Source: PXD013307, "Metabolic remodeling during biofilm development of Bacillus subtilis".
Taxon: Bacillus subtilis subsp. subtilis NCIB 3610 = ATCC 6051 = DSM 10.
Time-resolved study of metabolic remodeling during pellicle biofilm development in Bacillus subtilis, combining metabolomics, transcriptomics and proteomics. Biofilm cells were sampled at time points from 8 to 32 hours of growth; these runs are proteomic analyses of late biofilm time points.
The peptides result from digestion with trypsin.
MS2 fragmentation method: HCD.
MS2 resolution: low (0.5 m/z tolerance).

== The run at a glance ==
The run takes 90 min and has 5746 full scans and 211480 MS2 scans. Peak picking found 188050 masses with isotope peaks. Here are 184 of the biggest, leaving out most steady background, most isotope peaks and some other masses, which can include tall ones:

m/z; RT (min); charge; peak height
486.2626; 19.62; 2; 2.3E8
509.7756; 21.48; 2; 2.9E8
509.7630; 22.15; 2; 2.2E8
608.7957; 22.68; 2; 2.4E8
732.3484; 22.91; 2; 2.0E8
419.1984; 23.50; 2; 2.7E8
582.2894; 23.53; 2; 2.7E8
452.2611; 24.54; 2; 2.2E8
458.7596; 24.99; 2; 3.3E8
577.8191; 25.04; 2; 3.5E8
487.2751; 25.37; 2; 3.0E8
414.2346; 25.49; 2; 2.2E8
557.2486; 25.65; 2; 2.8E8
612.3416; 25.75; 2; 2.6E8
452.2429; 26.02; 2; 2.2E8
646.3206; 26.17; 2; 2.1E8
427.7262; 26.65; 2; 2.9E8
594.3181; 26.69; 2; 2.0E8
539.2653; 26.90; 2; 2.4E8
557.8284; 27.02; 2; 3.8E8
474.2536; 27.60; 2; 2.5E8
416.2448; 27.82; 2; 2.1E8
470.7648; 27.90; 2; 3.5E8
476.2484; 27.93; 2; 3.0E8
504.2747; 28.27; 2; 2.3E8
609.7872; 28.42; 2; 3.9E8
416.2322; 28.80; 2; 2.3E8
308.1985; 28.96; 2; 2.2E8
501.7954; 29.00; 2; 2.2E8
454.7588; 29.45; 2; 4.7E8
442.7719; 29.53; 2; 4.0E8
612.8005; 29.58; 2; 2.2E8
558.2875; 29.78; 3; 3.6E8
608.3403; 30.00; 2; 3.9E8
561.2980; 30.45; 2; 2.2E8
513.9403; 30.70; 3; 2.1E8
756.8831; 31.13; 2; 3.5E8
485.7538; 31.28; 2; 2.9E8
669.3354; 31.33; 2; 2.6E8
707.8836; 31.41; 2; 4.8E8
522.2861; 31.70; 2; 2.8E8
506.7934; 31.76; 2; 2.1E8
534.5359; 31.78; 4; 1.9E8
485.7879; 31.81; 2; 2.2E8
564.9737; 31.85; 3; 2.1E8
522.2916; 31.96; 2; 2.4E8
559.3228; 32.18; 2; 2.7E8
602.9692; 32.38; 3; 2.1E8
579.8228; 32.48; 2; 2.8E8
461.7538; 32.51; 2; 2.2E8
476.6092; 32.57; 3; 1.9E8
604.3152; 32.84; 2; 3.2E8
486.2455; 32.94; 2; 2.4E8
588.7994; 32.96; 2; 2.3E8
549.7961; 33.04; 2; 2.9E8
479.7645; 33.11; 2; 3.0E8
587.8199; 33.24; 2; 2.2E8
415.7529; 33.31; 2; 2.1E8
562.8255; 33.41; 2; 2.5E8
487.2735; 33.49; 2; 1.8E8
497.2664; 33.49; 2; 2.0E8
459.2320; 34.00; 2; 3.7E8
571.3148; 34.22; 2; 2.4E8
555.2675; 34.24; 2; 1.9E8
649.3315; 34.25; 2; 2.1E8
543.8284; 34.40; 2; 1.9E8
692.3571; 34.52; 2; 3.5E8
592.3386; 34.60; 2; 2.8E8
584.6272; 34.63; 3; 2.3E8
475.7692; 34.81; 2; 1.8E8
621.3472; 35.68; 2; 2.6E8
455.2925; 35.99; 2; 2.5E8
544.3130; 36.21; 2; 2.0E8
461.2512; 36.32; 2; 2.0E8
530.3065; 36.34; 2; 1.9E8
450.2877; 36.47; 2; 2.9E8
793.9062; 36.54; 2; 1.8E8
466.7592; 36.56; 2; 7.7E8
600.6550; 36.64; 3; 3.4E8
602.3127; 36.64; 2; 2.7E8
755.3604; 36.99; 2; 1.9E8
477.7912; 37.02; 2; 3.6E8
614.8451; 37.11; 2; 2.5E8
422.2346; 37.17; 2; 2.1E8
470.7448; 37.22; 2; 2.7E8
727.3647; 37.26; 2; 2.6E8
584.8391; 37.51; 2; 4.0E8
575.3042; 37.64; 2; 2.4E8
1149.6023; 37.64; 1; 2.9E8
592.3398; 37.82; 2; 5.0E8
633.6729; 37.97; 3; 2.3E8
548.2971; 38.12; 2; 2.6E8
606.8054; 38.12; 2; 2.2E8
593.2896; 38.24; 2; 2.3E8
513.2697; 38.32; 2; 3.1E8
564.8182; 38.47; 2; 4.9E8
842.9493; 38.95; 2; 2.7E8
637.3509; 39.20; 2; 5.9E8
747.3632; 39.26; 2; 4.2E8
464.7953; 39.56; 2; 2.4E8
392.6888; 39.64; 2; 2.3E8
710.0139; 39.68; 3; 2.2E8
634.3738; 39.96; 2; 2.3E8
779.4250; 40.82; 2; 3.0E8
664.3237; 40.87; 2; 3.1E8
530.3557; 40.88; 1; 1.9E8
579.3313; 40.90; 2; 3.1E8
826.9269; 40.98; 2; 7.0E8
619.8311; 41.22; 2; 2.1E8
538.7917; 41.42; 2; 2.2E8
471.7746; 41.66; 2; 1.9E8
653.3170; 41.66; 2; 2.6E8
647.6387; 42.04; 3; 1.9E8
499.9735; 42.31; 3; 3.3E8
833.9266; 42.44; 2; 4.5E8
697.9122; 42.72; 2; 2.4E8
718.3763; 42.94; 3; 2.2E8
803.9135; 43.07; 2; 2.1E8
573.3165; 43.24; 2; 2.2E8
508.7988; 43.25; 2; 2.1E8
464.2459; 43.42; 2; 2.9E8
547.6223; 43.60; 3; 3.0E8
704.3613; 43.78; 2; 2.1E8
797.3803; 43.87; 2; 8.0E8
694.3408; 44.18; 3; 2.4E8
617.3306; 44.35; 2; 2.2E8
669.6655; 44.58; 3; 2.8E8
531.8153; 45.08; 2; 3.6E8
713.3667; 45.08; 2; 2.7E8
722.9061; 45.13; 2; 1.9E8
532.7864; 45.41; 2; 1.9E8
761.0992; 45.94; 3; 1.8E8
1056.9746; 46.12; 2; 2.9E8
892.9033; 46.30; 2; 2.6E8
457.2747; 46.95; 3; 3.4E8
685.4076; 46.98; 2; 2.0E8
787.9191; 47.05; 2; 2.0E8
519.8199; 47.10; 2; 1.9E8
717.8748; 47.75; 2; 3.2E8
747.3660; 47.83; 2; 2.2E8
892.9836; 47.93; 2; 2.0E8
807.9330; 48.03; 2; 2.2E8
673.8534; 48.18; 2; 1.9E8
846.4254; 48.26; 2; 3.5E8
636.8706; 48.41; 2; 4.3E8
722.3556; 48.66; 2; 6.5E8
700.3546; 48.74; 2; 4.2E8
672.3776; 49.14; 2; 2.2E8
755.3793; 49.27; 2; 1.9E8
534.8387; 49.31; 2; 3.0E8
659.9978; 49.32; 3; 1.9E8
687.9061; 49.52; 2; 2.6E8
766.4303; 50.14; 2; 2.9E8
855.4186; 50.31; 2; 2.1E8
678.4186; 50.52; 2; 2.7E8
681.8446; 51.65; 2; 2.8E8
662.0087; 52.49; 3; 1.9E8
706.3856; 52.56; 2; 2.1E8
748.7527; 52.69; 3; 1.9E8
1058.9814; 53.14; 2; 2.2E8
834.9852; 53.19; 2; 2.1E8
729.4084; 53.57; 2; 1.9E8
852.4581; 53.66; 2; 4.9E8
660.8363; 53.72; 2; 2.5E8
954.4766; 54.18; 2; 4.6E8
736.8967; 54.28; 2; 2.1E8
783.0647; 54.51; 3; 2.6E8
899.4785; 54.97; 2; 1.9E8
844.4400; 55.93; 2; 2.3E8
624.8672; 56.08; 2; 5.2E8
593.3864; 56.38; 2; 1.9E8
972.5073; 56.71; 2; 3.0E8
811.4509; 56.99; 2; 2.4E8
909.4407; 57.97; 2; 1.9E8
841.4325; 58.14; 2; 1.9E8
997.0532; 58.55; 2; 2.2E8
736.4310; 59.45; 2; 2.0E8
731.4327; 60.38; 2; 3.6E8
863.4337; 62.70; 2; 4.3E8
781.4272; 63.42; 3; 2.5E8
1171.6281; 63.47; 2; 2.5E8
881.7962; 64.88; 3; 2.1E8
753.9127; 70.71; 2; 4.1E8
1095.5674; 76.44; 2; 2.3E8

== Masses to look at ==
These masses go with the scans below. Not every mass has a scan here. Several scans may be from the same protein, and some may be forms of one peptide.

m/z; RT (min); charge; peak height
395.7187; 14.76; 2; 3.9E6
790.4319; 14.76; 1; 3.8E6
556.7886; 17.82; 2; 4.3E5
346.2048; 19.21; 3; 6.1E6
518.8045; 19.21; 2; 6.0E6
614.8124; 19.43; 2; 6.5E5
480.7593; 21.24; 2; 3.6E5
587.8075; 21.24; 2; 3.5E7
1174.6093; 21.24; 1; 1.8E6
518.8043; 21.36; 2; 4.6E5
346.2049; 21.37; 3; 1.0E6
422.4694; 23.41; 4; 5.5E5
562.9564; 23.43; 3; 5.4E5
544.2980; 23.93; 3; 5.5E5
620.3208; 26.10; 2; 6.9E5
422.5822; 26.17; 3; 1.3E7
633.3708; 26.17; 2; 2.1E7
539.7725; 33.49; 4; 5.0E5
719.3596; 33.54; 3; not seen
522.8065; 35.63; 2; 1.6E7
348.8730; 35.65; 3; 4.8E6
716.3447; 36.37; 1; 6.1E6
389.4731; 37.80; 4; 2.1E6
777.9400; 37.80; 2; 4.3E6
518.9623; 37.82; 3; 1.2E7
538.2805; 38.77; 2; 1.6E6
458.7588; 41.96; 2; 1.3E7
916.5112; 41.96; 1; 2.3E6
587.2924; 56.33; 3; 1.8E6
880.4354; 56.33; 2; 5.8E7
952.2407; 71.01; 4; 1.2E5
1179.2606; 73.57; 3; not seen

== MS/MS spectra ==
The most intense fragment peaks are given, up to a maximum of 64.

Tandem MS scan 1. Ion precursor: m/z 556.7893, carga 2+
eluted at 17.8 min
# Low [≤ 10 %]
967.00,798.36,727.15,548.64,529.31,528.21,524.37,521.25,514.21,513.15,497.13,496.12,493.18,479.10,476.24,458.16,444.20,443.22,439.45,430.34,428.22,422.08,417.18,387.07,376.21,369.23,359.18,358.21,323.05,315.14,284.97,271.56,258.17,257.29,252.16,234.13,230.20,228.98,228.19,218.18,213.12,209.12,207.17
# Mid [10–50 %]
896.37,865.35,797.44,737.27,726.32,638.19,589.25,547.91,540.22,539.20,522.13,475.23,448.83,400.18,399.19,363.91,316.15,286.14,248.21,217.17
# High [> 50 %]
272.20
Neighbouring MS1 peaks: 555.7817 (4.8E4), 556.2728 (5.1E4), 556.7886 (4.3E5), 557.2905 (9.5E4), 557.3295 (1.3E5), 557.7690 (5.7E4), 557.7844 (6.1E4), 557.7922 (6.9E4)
Explained peaks: [(217.17, "b2+"), (797.44, "y7+"), (448.83, "y8++"), (726.32, "y6+"), (399.19, "y7++"), (316.15, "b3+"), (248.21, "y2+"), (589.25, "y5+"), (363.91, "y6++"), (547.91, "prec-H2O++"), (896.37, "y8+"), (737.27, "b7+"), (865.35, "b8+"), (638.19, "b6+"), (475.23, "y4+"), (513.15, "y9++"), (727.15, "y6+ iso1"), (359.18, "a4+ or y3-NH3+"), (798.36, "y7+ iso1"), (376.21, "y3+"), (358.21, "y3-H2O+"), (387.07, "b4+"), (458.16, "y4-NH3+")]
Candidate: SEVAHNVQTK
Assignment confidence: firm
Source protein: Uncharacterized protein YloU (yloU, O34318)

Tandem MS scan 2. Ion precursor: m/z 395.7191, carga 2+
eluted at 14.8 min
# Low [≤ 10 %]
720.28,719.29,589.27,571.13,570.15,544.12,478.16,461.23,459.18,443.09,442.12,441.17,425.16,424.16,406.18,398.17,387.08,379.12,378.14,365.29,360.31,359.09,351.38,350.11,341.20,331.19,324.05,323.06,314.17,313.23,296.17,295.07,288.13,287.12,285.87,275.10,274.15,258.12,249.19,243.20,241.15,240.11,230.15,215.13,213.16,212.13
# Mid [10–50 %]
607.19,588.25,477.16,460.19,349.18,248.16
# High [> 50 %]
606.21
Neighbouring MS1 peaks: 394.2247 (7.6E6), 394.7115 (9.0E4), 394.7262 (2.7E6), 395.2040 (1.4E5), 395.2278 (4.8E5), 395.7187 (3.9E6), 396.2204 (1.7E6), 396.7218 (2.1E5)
Explained peaks: [(606.21, "y5+"), (588.25, "y5-H2O+"), (349.18, "y3+"), (607.19, "y5+ iso1"), (248.16, "y2+"), (477.16, "y4+"), (460.19, "y4-NH3+"), (719.29, "y6+"), (442.12, "b4+"), (459.18, "y4-H2O+"), (424.16, "b4-H2O+"), (331.19, "y3-H2O+"), (350.11, "y3+ iso1"), (478.16, "y4+ iso1"), (720.28, "y6+ iso1"), (461.23, "y4-NH3+ iso1"), (443.09, "b4+ iso1")]
Candidate: AIEQTTK
Assignment confidence: good
Source protein: DEAD-box ATP-dependent RNA helicase CshA (cshA, P96614)

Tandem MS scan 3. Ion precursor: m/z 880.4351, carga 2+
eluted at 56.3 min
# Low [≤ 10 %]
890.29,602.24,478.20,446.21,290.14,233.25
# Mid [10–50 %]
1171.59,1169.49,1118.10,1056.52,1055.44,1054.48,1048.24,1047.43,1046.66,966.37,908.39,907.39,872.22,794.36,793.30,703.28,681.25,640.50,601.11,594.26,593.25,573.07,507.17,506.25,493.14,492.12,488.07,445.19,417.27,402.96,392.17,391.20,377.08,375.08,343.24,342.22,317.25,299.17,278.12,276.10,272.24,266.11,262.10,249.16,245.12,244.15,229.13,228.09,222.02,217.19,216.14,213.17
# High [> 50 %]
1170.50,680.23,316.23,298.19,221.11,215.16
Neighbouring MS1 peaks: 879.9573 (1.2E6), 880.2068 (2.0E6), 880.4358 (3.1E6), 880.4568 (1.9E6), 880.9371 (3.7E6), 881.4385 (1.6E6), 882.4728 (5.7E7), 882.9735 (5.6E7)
Explained peaks: [(215.16, "b2+"), (316.23, "b3+"), (680.23, "y6+"), (298.19, "b3-H2O+"), (391.20, "y3+"), (1169.49, "y10+"), (681.25, "y6+ iso1"), (907.39, "y8+"), (278.12, "y2+"), (593.25, "y5+"), (1054.48, "y9+"), (506.25, "y4+"), (793.30, "y7+"), (445.19, "b4-H2O+"), (392.17, "y3+ iso1"), (507.17, "y4+ iso1")]
Candidate: TITFQDFNLSSDLMK
Assignment confidence: firm
Source protein: DEAD-box ATP-dependent RNA helicase CshA (cshA, P96614)

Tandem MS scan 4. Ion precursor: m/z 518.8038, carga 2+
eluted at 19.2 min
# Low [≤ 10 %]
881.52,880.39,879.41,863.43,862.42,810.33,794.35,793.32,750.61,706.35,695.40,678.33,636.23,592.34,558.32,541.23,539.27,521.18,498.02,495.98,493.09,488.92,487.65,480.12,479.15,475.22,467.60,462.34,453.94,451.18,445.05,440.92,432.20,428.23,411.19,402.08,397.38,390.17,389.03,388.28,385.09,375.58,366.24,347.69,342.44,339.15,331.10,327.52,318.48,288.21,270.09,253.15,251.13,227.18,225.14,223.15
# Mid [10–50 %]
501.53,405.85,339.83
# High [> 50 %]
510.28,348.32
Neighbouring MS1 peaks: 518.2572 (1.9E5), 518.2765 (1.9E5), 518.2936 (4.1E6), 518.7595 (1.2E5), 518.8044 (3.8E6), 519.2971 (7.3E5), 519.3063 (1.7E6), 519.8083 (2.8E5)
Explained peaks: [(348.32, "y5++"), (405.85, "y6++"), (793.32, "y6-NH3+"), (428.23, "y3-NH3+"), (445.05, "y3+"), (541.23, "y4-NH3+"), (479.15, "b4+"), (862.42, "b7+"), (331.10, "y2+"), (227.18, "b2+"), (451.18, "a4+"), (592.34, "b5+"), (558.32, "y4+"), (794.35, "y6-NH3+ iso1"), (863.43, "b7+ iso1")]
Candidate: LLDHINRR
Assignment confidence: firm
Source protein: DEAD-box ATP-dependent RNA helicase CshA (cshA, P96614)

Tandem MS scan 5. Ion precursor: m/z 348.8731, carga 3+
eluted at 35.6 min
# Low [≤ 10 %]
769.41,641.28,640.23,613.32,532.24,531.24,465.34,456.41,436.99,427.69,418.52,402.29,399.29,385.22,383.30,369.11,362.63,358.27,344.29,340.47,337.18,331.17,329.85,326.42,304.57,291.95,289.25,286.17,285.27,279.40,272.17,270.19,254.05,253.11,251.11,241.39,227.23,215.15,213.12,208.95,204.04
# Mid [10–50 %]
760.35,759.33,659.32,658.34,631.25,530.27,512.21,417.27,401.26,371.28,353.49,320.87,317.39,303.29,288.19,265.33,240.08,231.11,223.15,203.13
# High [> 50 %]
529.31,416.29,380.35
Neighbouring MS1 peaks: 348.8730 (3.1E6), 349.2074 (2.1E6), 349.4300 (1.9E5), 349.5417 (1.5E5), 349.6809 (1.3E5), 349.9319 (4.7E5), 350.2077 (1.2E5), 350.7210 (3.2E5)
Explained peaks: [(529.31, "y4+"), (380.35, "y6++"), (416.29, "y3+"), (658.34, "y5+"), (530.27, "y4+ iso1"), (759.33, "y6+"), (303.29, "y2+"), (265.33, "y4++"), (659.32, "y5+ iso1"), (760.35, "y6+ iso1"), (417.27, "y3+ iso1"), (286.17, "b3+ or y2-NH3+"), (329.85, "y5++"), (399.29, "y3-NH3+"), (465.34, "y8++")]
Candidate: DGLTEILRK
Assignment confidence: firm
Source protein: Uncharacterized protein YloU (yloU, O34318)

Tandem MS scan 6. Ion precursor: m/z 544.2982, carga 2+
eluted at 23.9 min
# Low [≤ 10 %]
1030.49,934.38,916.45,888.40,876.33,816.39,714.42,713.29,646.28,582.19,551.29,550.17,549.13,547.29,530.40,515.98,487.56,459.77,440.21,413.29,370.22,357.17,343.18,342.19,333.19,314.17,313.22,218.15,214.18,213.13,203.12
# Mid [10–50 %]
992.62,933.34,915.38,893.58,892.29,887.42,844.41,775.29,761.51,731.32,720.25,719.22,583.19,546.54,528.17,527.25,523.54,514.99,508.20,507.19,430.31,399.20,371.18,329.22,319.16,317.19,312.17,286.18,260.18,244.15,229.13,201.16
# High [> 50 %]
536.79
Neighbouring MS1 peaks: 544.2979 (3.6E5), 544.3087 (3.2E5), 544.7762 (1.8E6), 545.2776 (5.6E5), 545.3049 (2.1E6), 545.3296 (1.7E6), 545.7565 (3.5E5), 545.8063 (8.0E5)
Explained peaks: -
Candidate: unidentified

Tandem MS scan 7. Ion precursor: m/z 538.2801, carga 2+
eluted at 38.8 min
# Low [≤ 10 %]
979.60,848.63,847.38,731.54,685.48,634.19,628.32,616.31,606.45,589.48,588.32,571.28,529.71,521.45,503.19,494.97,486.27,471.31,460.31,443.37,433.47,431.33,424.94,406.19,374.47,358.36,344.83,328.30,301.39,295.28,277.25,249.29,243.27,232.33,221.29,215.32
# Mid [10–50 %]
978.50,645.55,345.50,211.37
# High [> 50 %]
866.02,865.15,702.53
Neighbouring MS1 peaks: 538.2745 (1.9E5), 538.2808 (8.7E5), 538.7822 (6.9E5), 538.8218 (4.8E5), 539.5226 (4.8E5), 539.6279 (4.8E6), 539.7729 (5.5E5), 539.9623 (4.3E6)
Explained peaks: [(702.53, "y7+"), (211.37, "b2+"), (345.50, "y3+"), (978.50, "y9+"), (645.55, "y6+"), (979.60, "y9+ iso1"), (374.47, "b3+"), (848.63, "y8-NH3+"), (460.31, "y4+"), (232.33, "y2+"), (433.47, "y8++"), (443.37, "y4-NH3+"), (685.48, "y7-NH3+"), (731.54, "b7+")]
Candidate: PIYGGQDIGR
Assignment confidence: firm
Source protein: DEAD-box ATP-dependent RNA helicase CshA (cshA, P96614)

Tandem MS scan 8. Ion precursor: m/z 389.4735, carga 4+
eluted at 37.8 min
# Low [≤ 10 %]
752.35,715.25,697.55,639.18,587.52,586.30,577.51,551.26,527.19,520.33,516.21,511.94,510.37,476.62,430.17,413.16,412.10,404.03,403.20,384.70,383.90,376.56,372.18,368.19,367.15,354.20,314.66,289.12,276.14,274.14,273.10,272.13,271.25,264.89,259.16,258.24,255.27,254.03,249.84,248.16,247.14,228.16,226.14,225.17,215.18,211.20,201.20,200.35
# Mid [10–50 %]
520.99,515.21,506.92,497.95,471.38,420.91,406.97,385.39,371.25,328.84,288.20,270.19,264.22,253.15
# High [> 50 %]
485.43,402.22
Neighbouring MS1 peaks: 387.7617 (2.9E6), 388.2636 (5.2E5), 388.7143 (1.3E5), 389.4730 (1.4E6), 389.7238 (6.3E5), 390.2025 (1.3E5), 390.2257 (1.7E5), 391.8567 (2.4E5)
Explained peaks: [(485.43, "b8++"), (402.22, "y3+"), (520.99, "b9++"), (420.91, "b7++"), (328.84, "b5++"), (270.19, "y2-H2O+"), (264.22, "b4++"), (515.21, "y4+"), (288.20, "y2+"), (586.30, "y5+"), (403.20, "y3+ iso1"), (516.21, "y4+ iso1"), (527.19, "b4+"), (577.51, "b10++")]
Candidate: RRVDELAEALNLR
Assignment confidence: firm
Source protein: DEAD-box ATP-dependent RNA helicase CshA (cshA, P96614)

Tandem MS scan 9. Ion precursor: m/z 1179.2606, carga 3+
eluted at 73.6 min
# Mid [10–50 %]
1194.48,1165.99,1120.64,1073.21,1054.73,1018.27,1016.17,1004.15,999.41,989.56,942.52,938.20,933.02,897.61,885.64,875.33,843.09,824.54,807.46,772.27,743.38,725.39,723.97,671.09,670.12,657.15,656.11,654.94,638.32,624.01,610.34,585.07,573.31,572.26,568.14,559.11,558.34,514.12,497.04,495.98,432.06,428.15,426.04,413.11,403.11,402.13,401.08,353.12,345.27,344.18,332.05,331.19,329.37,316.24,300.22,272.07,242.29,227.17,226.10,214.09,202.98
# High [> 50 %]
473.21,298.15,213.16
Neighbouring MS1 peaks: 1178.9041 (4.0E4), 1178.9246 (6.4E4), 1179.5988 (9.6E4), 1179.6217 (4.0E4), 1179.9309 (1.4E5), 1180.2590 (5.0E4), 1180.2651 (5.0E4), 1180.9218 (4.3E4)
Explained peaks: [(298.15, "b3-H2O+"), (473.21, "y5+"), (202.98, "b2+"), (1054.73, "y21++"), (402.13, "y4+"), (933.02, "y18++"), (1004.15, "y20++"), (514.12, "b5-H2O+"), (772.27, "y8+"), (331.19, "y3+"), (572.26, "y6+"), (897.61, "y17++"), (942.52, "y10+"), (1194.48, "y12+")]
Candidate: TTISENNLNFYMTAAAELLEDHDAVTVVAAAIK
Assignment confidence: firm
Source protein: DEAD-box ATP-dependent RNA helicase CshA (cshA, P96614)

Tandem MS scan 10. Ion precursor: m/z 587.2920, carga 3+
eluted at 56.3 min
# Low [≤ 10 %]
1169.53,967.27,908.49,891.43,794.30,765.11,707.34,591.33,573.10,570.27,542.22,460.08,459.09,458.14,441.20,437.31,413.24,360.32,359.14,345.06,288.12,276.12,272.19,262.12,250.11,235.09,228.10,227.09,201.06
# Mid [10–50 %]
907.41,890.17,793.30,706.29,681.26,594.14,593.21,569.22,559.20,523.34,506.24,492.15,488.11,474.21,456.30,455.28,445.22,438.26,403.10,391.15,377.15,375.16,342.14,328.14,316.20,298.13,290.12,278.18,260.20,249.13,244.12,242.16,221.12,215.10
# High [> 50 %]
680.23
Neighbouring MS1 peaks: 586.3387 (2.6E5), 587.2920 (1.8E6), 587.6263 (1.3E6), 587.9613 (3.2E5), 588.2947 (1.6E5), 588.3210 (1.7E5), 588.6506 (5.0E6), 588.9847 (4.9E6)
The same neutral mass as scan 3, in a different charge state and at about the same time. The peaks in common include scan 3's y2+, y3+, y4+, y5+, y6+, y7+, y8+ and y10+.
Explained peaks: [(680.23, "y6+"), (593.21, "y5+"), (215.10, "b2+"), (391.15, "y3+"), (793.30, "y7+"), (907.41, "y8+"), (681.26, "y6+ iso1"), (316.20, "b3+"), (278.18, "y2+"), (706.29, "b6+"), (445.22, "b4-H2O+ or y8-H2O++"), (298.13, "b3-H2O+"), (506.24, "y4+"), (594.14, "y5+ iso1"), (794.30, "y7+ iso1"), (591.33, "b5+"), (707.34, "b6+ iso1"), (1169.53, "y10+"), (288.12, "a3+"), (908.49, "y8+ iso1"), (967.27, "b8+")]
Candidate: TITFQDFNLSSDLMK
Assignment confidence: firm
Source protein: DEAD-box ATP-dependent RNA helicase CshA (cshA, P96614)

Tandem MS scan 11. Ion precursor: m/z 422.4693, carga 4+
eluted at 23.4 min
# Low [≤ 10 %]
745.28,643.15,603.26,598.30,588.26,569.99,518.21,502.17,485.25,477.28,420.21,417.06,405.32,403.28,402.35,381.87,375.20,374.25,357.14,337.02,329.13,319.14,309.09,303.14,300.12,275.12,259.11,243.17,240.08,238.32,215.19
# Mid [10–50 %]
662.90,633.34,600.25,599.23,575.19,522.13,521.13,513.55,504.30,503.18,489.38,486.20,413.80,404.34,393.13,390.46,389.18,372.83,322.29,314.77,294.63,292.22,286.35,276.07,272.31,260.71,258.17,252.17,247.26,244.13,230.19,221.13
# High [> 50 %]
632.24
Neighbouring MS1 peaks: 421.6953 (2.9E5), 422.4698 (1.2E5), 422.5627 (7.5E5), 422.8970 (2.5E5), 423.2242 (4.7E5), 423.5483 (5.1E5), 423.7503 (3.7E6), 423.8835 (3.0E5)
Explained peaks: [(513.55, "y9++"), (292.22, "b3+"), (221.13, "b2+"), (486.20, "b10++"), (662.90, "y12++"), (598.30, "y11++"), (485.25, "y4-NH3+"), (374.25, "y3+"), (303.14, "y2+"), (502.17, "y4+"), (603.26, "y5+"), (569.99, "y10++"), (477.28, "b10-H2O++")]
Candidate: GYAAEGIHGDLTQAKR
Assignment confidence: firm
Source protein: DEAD-box ATP-dependent RNA helicase CshA (cshA, P96614)

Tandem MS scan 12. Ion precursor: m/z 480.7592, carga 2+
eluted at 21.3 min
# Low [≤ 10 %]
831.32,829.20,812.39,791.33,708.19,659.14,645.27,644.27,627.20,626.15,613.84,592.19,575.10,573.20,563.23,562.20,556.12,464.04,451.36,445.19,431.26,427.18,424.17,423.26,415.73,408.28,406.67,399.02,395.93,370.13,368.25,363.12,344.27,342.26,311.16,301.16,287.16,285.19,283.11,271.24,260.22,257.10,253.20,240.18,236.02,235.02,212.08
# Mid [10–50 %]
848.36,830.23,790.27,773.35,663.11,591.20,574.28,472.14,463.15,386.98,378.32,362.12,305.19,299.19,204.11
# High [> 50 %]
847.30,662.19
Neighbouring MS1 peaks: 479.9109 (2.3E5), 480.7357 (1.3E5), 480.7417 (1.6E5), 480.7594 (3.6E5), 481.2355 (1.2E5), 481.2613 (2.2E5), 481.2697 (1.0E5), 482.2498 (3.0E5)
Explained peaks: [(847.30, "y9+"), (662.19, "y7+"), (463.15, "y5+"), (848.36, "y9+ iso1"), (362.12, "y4+"), (591.20, "y6+"), (830.23, "y9-NH3+"), (299.19, "b3+"), (204.11, "y2+"), (663.11, "y7+ iso1"), (574.28, "y6-NH3+"), (790.27, "y8+"), (305.19, "y3+"), (773.35, "y8-NH3+"), (644.27, "y7-H2O+"), (573.20, "y6-H2O+"), (370.13, "b4+"), (464.04, "y5+ iso1"), (395.93, "y8++"), (445.19, "y5-H2O+"), (831.32, "y9-NH3+ iso1"), (592.19, "y6+ iso1"), (791.33, "y8+ iso1"), (363.12, "y4+ iso1"), (575.10, "y6-NH3+ iso1")]
Candidate: IGQAQTGTGK
Assignment confidence: firm
Source protein: DEAD-box ATP-dependent RNA helicase CshA (cshA, P96614)

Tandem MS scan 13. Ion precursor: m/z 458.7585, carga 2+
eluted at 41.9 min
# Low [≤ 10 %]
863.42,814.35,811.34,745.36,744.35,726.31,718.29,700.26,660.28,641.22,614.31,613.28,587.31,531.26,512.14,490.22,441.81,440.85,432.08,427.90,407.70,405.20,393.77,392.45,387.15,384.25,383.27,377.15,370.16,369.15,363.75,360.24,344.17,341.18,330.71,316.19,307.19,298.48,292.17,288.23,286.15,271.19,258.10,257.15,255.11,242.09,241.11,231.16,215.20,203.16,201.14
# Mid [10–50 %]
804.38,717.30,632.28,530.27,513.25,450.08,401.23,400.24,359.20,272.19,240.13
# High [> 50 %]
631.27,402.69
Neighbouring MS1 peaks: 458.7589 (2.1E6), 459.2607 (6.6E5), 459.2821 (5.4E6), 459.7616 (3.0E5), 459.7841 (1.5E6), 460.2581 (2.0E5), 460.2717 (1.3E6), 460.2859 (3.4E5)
Relative to scan 5, the neutral mass is about 128.10 Da lighter. Shifted by that mass: scan 5's y3+ to 288.23 (y2+ here), y4+ to 401.23 (y3+ here), y5+ to 530.27 (y4+ here), y6+ to 631.27 (y5+ here).
Explained peaks: [(631.27, "y5+"), (530.27, "y4+"), (401.23, "y3+"), (632.28, "y5+ iso1"), (258.10, "a3+"), (392.45, "y7-H2O++"), (288.23, "y2+"), (286.15, "b3+"), (531.26, "y4+ iso1"), (744.35, "y6+"), (387.15, "b4+"), (271.19, "y2-NH3+"), (369.15, "b4-H2O+"), (383.27, "y3-H2O+"), (613.28, "y5-H2O+"), (745.36, "y6+ iso1"), (726.31, "y6-H2O+")]
Candidate: DGLTEILR
Assignment confidence: firm
Source protein: Uncharacterized protein YloU (yloU, O34318)

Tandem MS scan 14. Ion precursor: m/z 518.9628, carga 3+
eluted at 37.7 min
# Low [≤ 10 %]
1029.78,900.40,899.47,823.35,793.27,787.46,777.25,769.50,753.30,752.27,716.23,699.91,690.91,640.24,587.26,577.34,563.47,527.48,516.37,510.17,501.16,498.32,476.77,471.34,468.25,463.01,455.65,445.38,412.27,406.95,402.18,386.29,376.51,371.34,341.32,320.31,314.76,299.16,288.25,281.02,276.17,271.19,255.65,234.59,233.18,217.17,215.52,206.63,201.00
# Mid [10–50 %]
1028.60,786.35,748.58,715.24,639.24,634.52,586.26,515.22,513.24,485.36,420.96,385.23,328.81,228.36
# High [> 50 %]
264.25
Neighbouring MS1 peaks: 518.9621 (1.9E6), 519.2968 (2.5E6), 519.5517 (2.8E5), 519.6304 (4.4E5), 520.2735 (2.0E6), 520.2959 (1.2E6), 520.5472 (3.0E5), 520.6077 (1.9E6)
Same neutral mass as scan 8, at another charge and at about the same time. The peaks in common include that scan's b5++, b7++, b8++, b10++, y2+, y3+, y4+ and y5+.
Explained peaks: [(264.25, "b4++"), (328.81, "b5++"), (634.52, "b11++"), (1028.60, "y9+"), (485.36, "b8++"), (586.26, "y5+"), (513.24, "prec-H2O+++"), (715.24, "y6+"), (639.24, "b5-NH3+"), (786.35, "y7+"), (420.96, "b7++"), (515.22, "y4+"), (577.34, "b10++"), (510.17, "b4-NH3+"), (1029.78, "y9+ iso1"), (402.18, "y3+"), (899.47, "y8+"), (752.27, "b6-NH3+"), (412.27, "b3+"), (699.91, "y12++"), (587.26, "y5+ iso1"), (787.46, "y7+ iso1"), (716.23, "y6+ iso1"), (823.35, "b7-NH3+"), (640.24, "b5-NH3+ iso1"), (288.25, "y2+"), (516.37, "y4+ iso1"), (753.30, "b6-NH3+ iso1"), (900.40, "y8+ iso1")]
Candidate: RRVDELAEALNLR
Assignment confidence: firm
Source protein: DEAD-box ATP-dependent RNA helicase CshA (cshA, P96614)

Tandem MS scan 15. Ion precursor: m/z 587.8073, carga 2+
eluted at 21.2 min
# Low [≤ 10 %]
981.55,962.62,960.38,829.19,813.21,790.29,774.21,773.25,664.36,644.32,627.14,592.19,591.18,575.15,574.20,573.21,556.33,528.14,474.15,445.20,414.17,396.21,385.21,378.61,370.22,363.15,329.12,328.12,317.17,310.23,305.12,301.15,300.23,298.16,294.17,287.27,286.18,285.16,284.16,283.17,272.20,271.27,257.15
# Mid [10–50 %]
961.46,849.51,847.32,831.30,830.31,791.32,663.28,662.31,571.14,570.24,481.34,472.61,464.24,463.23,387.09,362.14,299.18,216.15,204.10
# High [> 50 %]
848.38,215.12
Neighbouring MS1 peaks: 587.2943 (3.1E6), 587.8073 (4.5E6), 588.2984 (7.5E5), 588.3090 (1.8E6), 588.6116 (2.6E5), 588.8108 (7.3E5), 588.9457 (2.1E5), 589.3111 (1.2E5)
Against scan 12, this peptide measures about 214.10 Da heavier. The two peak together, so the shorter may have broken off the longer in the ion source. The peaks in common include that scan's y2+, y3+, y4+, y5+, y6+, y7+, y8+ and y9+.
Explained peaks: [(215.12, "b2+"), (847.32, "y9+"), (463.23, "y5+"), (662.31, "y7+"), (362.14, "y4+"), (204.10, "y2+"), (830.31, "y9-NH3+"), (591.18, "y6+"), (328.12, "b3+"), (573.21, "y6-H2O+"), (305.12, "y3+"), (960.38, "y10+"), (790.29, "y8+"), (385.21, "b4+"), (773.25, "y8-NH3+"), (445.20, "y5-H2O+"), (310.23, "b3-H2O+"), (644.32, "y7-H2O+")]
Candidate: DVIGQAQTGTGK
Assignment confidence: firm
Source protein: DEAD-box ATP-dependent RNA helicase CshA (cshA, P96614)

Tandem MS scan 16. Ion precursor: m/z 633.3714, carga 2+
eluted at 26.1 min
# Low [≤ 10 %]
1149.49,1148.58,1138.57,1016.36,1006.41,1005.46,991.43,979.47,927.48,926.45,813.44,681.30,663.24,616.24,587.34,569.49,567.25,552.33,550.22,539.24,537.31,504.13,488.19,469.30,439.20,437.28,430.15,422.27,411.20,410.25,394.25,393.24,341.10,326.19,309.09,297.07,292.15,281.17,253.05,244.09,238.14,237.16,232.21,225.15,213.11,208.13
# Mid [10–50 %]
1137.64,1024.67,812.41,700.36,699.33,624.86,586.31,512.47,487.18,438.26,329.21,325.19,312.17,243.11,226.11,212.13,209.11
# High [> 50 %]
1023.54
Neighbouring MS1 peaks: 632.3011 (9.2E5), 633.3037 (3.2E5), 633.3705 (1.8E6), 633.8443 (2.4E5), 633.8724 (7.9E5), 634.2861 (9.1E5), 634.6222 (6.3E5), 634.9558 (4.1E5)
Explained peaks: [(1023.54, "y10+"), (699.33, "y7+"), (1024.67, "y10+ iso1"), (586.31, "y6+"), (487.18, "y5+"), (226.11, "b2-NH3+"), (812.41, "y8+"), (243.11, "b2+"), (1137.64, "y11+"), (512.47, "y10++"), (329.21, "y3+"), (700.36, "y7+ iso1"), (312.17, "a3+ or y3-NH3+"), (926.45, "y9+"), (587.34, "y6+ iso1"), (1138.57, "y11+ iso1"), (813.44, "y8+ iso1"), (488.19, "y5+ iso1"), (550.22, "b5-NH3+"), (232.21, "y2+"), (567.25, "b5+"), (430.15, "y4+"), (927.48, "y9+ iso1"), (437.28, "b4-NH3+"), (225.15, "b2-H2O+"), (1005.46, "y10-H2O+"), (539.24, "a5+"), (681.30, "y7-H2O+"), (663.24, "b6-NH3+")]
Candidate: KNPNIIVGTPGR
Assignment confidence: firm
Source protein: DEAD-box ATP-dependent RNA helicase CshA (cshA, P96614)

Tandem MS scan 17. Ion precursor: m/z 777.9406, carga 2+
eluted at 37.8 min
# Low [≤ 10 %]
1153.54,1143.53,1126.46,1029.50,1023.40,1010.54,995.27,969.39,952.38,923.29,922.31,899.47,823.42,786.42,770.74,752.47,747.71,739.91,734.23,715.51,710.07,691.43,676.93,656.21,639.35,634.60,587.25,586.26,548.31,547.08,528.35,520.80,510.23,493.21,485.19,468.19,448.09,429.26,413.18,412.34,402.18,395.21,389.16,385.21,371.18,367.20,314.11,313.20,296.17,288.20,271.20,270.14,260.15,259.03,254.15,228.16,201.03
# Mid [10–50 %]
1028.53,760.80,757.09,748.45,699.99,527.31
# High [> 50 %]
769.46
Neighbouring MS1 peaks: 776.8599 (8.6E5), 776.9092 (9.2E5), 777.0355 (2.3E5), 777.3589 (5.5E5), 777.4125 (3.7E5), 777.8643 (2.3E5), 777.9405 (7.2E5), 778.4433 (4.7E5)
The same neutral mass as scan 14, in a different charge state and at about the same time. Recurring here: that scan's b8++, y2+, y5+, y7+, y8+, y9+ and y12++.
Explained peaks: [(699.99, "y12++"), (527.31, "b4+"), (1028.53, "y9+"), (586.26, "y5+"), (510.23, "b4-NH3+"), (485.19, "b8++"), (899.47, "y8+"), (271.20, "y2-NH3+"), (1029.50, "y9+ iso1"), (752.47, "b6-NH3+"), (786.42, "y7+"), (1143.53, "y10+"), (296.17, "b2-NH3+"), (969.39, "b8+"), (1023.40, "b9-NH3+"), (313.20, "b2+"), (952.38, "b8-NH3+"), (288.20, "y2+"), (528.35, "b4+ iso1"), (587.25, "y5+ iso1")]
Candidate: RRVDELAEALNLR
Assignment confidence: firm
Source protein: DEAD-box ATP-dependent RNA helicase CshA (cshA, P96614)

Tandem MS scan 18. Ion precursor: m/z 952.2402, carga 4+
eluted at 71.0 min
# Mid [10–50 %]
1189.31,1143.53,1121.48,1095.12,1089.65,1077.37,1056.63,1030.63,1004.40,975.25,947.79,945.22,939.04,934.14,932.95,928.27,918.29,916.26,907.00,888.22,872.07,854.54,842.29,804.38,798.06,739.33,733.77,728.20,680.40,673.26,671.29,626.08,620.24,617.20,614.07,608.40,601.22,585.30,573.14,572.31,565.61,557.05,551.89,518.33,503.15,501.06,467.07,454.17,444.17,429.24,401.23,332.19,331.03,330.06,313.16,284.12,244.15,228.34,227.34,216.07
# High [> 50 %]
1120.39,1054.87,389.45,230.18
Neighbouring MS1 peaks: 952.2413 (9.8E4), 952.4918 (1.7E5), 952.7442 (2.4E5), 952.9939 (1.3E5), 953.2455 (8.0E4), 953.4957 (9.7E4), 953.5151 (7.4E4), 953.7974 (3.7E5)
Compared with scan 9, the neutral mass is about 270.17 Da heavier. The peaks in common include that scan's y3+, y6+, y18++, y20++ and y21++.
Explained peaks: [(1120.39, "y22++"), (1054.87, "y21++"), (947.79, "prec-H2O++++"), (1143.53, "b10+"), (585.30, "b5+"), (572.31, "y6+"), (1030.63, "b9+"), (313.16, "y3-H2O+"), (401.23, "b7++"), (671.29, "y7+"), (1004.40, "y20++"), (331.03, "y3+"), (932.95, "y18++"), (916.26, "b8+"), (444.17, "a4+")]
Candidate: LRTTISEN[Deamidated]NLNFYMTAAAELLEDHDAVTVVAAAIK
Assignment confidence: tentative
Other contenders: LRTTISENN[Deamidated]LNFYMTAAAELLEDHDAVTVVAAAIK - speculative
Source protein: DEAD-box ATP-dependent RNA helicase CshA (cshA, P96614)

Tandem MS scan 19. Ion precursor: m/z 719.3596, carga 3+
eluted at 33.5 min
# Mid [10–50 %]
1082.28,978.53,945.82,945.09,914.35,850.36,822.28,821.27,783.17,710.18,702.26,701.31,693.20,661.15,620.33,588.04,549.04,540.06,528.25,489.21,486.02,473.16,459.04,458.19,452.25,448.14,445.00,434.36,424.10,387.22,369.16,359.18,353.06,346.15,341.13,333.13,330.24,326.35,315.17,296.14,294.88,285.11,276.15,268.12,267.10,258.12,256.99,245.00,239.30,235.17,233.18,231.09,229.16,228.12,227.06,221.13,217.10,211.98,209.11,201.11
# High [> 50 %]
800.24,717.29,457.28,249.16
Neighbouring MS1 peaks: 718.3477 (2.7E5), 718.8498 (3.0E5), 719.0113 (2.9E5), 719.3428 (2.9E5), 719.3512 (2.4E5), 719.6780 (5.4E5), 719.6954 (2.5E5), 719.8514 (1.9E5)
Explained peaks: [(457.28, "b4+"), (800.24, "y14++"), (717.29, "y6+"), (458.19, "b4+ iso1"), (620.33, "y5+"), (359.18, "y6++"), (489.21, "y4+"), (285.11, "y2-H2O+"), (227.06, "b2+"), (209.11, "b2-H2O+"), (850.36, "y15++"), (540.06, "b5-H2O+")]
Candidate: EPDDTPVRLTDEAPMVSKR
Assignment confidence: good
Source protein: DEAD-box ATP-dependent RNA helicase CshA (cshA, P96614)

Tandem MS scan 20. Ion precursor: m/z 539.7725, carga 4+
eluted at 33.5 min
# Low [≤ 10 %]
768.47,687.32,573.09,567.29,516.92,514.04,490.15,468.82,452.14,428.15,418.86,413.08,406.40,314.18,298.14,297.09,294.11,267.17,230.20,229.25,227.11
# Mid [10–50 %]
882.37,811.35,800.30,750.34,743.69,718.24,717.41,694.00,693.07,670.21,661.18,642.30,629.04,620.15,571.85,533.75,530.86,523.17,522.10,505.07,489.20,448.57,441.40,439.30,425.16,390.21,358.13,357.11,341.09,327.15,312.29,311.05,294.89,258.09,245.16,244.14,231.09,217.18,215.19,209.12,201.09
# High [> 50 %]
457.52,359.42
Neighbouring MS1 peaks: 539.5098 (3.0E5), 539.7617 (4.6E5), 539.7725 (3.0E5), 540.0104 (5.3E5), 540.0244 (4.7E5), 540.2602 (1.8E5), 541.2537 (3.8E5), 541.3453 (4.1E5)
Same neutral mass as scan 19, at another charge and at about the same time. Shared peaks include scan 19's b2+, y4+, y6+, y6++ and y14++.
Explained peaks: [(359.42, "y6++"), (800.30, "y14++"), (717.41, "y6+"), (620.15, "y5+ or b11++"), (489.20, "y4+"), (718.24, "y6+ iso1"), (390.21, "y3+"), (516.92, "y9++"), (314.18, "a3+"), (227.11, "b2+"), (567.29, "y10++ or y15+++"), (490.15, "y4+ iso1")]
Candidate: EPDDTPVRLTDEAPMVSKR
Assignment confidence: firm
Source protein: DEAD-box ATP-dependent RNA helicase CshA (cshA, P96614)

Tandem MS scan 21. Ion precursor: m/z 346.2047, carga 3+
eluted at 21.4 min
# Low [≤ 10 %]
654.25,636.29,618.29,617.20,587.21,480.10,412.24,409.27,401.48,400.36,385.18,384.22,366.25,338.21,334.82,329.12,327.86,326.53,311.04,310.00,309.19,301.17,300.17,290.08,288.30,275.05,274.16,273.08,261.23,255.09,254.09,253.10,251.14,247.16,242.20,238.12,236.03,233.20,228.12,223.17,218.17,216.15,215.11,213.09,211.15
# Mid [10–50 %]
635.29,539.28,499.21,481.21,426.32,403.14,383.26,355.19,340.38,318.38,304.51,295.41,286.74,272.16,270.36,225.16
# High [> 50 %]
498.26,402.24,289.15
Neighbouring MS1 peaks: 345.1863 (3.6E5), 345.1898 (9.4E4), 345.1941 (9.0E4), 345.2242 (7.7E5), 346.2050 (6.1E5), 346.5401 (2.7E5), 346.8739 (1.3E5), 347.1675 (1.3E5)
Explained peaks: [(498.26, "b4+"), (402.24, "y3+"), (289.15, "y2+"), (270.36, "y4++"), (272.16, "y2-NH3+"), (340.38, "prec-H2O+++"), (499.21, "b4+ iso1"), (318.38, "b5++"), (635.29, "b5+"), (383.26, "b3+"), (403.14, "y3+ iso1"), (539.28, "y4+"), (355.19, "a3+"), (242.20, "a2+"), (327.86, "y5++"), (309.19, "b5-H2O++"), (385.18, "y3-NH3+"), (654.25, "y5+")]
Candidate: RLLDHINR
Assignment confidence: firm
Source protein: DEAD-box ATP-dependent RNA helicase CshA (cshA, P96614)

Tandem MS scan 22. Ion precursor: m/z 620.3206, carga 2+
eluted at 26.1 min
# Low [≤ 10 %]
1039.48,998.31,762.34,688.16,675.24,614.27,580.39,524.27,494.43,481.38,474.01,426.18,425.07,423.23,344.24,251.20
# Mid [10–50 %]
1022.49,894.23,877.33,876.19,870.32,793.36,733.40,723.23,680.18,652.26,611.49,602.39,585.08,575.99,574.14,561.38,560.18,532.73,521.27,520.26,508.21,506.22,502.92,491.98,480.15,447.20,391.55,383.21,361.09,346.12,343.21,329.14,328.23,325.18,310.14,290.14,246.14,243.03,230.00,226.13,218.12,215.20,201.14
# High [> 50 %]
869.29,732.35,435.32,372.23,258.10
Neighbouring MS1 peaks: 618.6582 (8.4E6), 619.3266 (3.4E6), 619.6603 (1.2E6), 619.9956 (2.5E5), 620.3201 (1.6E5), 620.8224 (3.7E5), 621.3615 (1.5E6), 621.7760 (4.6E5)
Explained peaks: [(435.32, "y8++"), (258.10, "b3+"), (732.35, "y7+"), (869.29, "y8+"), (201.14, "b2+"), (508.21, "b5+"), (218.12, "y2+"), (343.21, "a4+"), (480.15, "a5+"), (520.26, "y10++"), (560.18, "y5+"), (870.32, "y8+ iso1"), (329.14, "y3-NH3+ or y6-H2O++"), (447.20, "y4+"), (346.12, "y3+"), (680.18, "b7+"), (611.49, "prec-H2O++"), (733.40, "y7+ iso1"), (793.36, "b8+"), (1022.49, "b10+"), (230.00, "a3+"), (652.26, "a7+"), (675.24, "y6+"), (1039.48, "y10+")]
Candidate: AEGIHGDLTQAK
Assignment confidence: firm
Source protein: DEAD-box ATP-dependent RNA helicase CshA (cshA, P96614)

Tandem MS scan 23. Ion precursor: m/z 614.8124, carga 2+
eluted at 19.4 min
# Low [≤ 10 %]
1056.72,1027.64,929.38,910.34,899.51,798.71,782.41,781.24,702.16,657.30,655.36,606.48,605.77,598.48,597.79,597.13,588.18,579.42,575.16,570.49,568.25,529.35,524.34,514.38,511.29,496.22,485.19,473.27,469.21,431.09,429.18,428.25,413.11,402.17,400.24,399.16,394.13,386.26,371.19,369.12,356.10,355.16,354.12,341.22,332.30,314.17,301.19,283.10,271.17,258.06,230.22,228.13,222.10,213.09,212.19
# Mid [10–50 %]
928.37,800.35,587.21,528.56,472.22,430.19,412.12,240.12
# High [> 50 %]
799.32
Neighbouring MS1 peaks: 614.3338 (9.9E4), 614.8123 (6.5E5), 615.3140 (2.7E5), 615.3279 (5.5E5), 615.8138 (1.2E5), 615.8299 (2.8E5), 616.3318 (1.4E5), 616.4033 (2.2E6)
Explained peaks: [(799.32, "y7+"), (430.19, "b4+"), (800.35, "y7+ iso1"), (928.37, "y8+"), (472.22, "y4+"), (412.12, "b4-H2O+"), (528.56, "y9++"), (587.21, "y5+"), (431.09, "b4+ iso1"), (579.42, "y10++"), (301.19, "b3+"), (354.12, "y3-NH3+"), (929.38, "y8+ iso1"), (371.19, "y3+"), (473.27, "y4+ iso1"), (283.10, "b3-H2O+"), (910.34, "y8-H2O+"), (782.41, "y7-NH3+"), (781.24, "y7-H2O+"), (588.18, "y5+ iso1"), (402.17, "a4+")]
Candidate: ATKEPDDTPVR
Assignment confidence: firm
Source protein: DEAD-box ATP-dependent RNA helicase CshA (cshA, P96614)

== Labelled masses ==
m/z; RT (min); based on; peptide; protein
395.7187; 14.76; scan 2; AIEQTTK; cshA
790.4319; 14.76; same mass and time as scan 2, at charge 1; AIEQTTK; cshA
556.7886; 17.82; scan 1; SEVAHNVQTK; yloU
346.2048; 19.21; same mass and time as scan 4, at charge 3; LLDHINRR; cshA
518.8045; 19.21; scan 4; LLDHINRR; cshA
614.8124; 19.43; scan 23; ATKEPDDTPVR; cshA
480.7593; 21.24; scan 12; IGQAQTGTGK; cshA
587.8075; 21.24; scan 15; DVIGQAQTGTGK; cshA
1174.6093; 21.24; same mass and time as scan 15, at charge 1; DVIGQAQTGTGK; cshA
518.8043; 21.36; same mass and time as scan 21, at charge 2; RLLDHINR; cshA
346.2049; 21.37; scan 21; RLLDHINR; cshA
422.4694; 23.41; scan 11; GYAAEGIHGDLTQAKR; cshA
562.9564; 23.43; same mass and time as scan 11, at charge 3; GYAAEGIHGDLTQAKR; cshA
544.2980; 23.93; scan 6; unlabelled; -
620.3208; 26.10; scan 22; AEGIHGDLTQAK; cshA
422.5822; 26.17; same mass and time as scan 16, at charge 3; KNPNIIVGTPGR; cshA
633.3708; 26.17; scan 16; KNPNIIVGTPGR; cshA
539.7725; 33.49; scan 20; EPDDTPVRLTDEAPMVSKR; cshA
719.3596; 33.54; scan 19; EPDDTPVRLTDEAPMVSKR; cshA
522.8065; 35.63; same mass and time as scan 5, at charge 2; DGLTEILRK; yloU
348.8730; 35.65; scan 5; DGLTEILRK; yloU
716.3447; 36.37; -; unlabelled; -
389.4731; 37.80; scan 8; RRVDELAEALNLR; cshA
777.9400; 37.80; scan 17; RRVDELAEALNLR; cshA
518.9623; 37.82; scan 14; RRVDELAEALNLR; cshA
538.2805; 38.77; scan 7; PIYGGQDIGR; cshA
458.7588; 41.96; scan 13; DGLTEILR; yloU
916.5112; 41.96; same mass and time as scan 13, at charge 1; DGLTEILR; yloU
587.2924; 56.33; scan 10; TITFQDFNLSSDLMK; cshA
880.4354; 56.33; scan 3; TITFQDFNLSSDLMK; cshA
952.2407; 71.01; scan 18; LRTTISEN[Deamidated]NLNFYMTAAAELLEDHDAVTVVAAAIK (site uncertain); cshA
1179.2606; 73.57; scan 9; TTISENNLNFYMTAAAELLEDHDAVTVVAAAIK; cshA

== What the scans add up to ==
- Scans 1, 5 and 13: 3 peptides of Uncharacterized protein YloU (yloU, O34318). These scans cover residues 44-52 and 83-92 of its 120 residues.
- Scans 2, 3, 4, 7, 8, 9, 10, 11, 12, 14, 15, 16, 17, 18, 19, 20, 21, 22 and 23: 15 peptides of DEAD-box ATP-dependent RNA helicase CshA (cshA, P96614). These scans cover residues 2-16, 42-53, 104-113, 120-139, 252-280, 355-361, 387-421 and 423-444 of its 494 residues.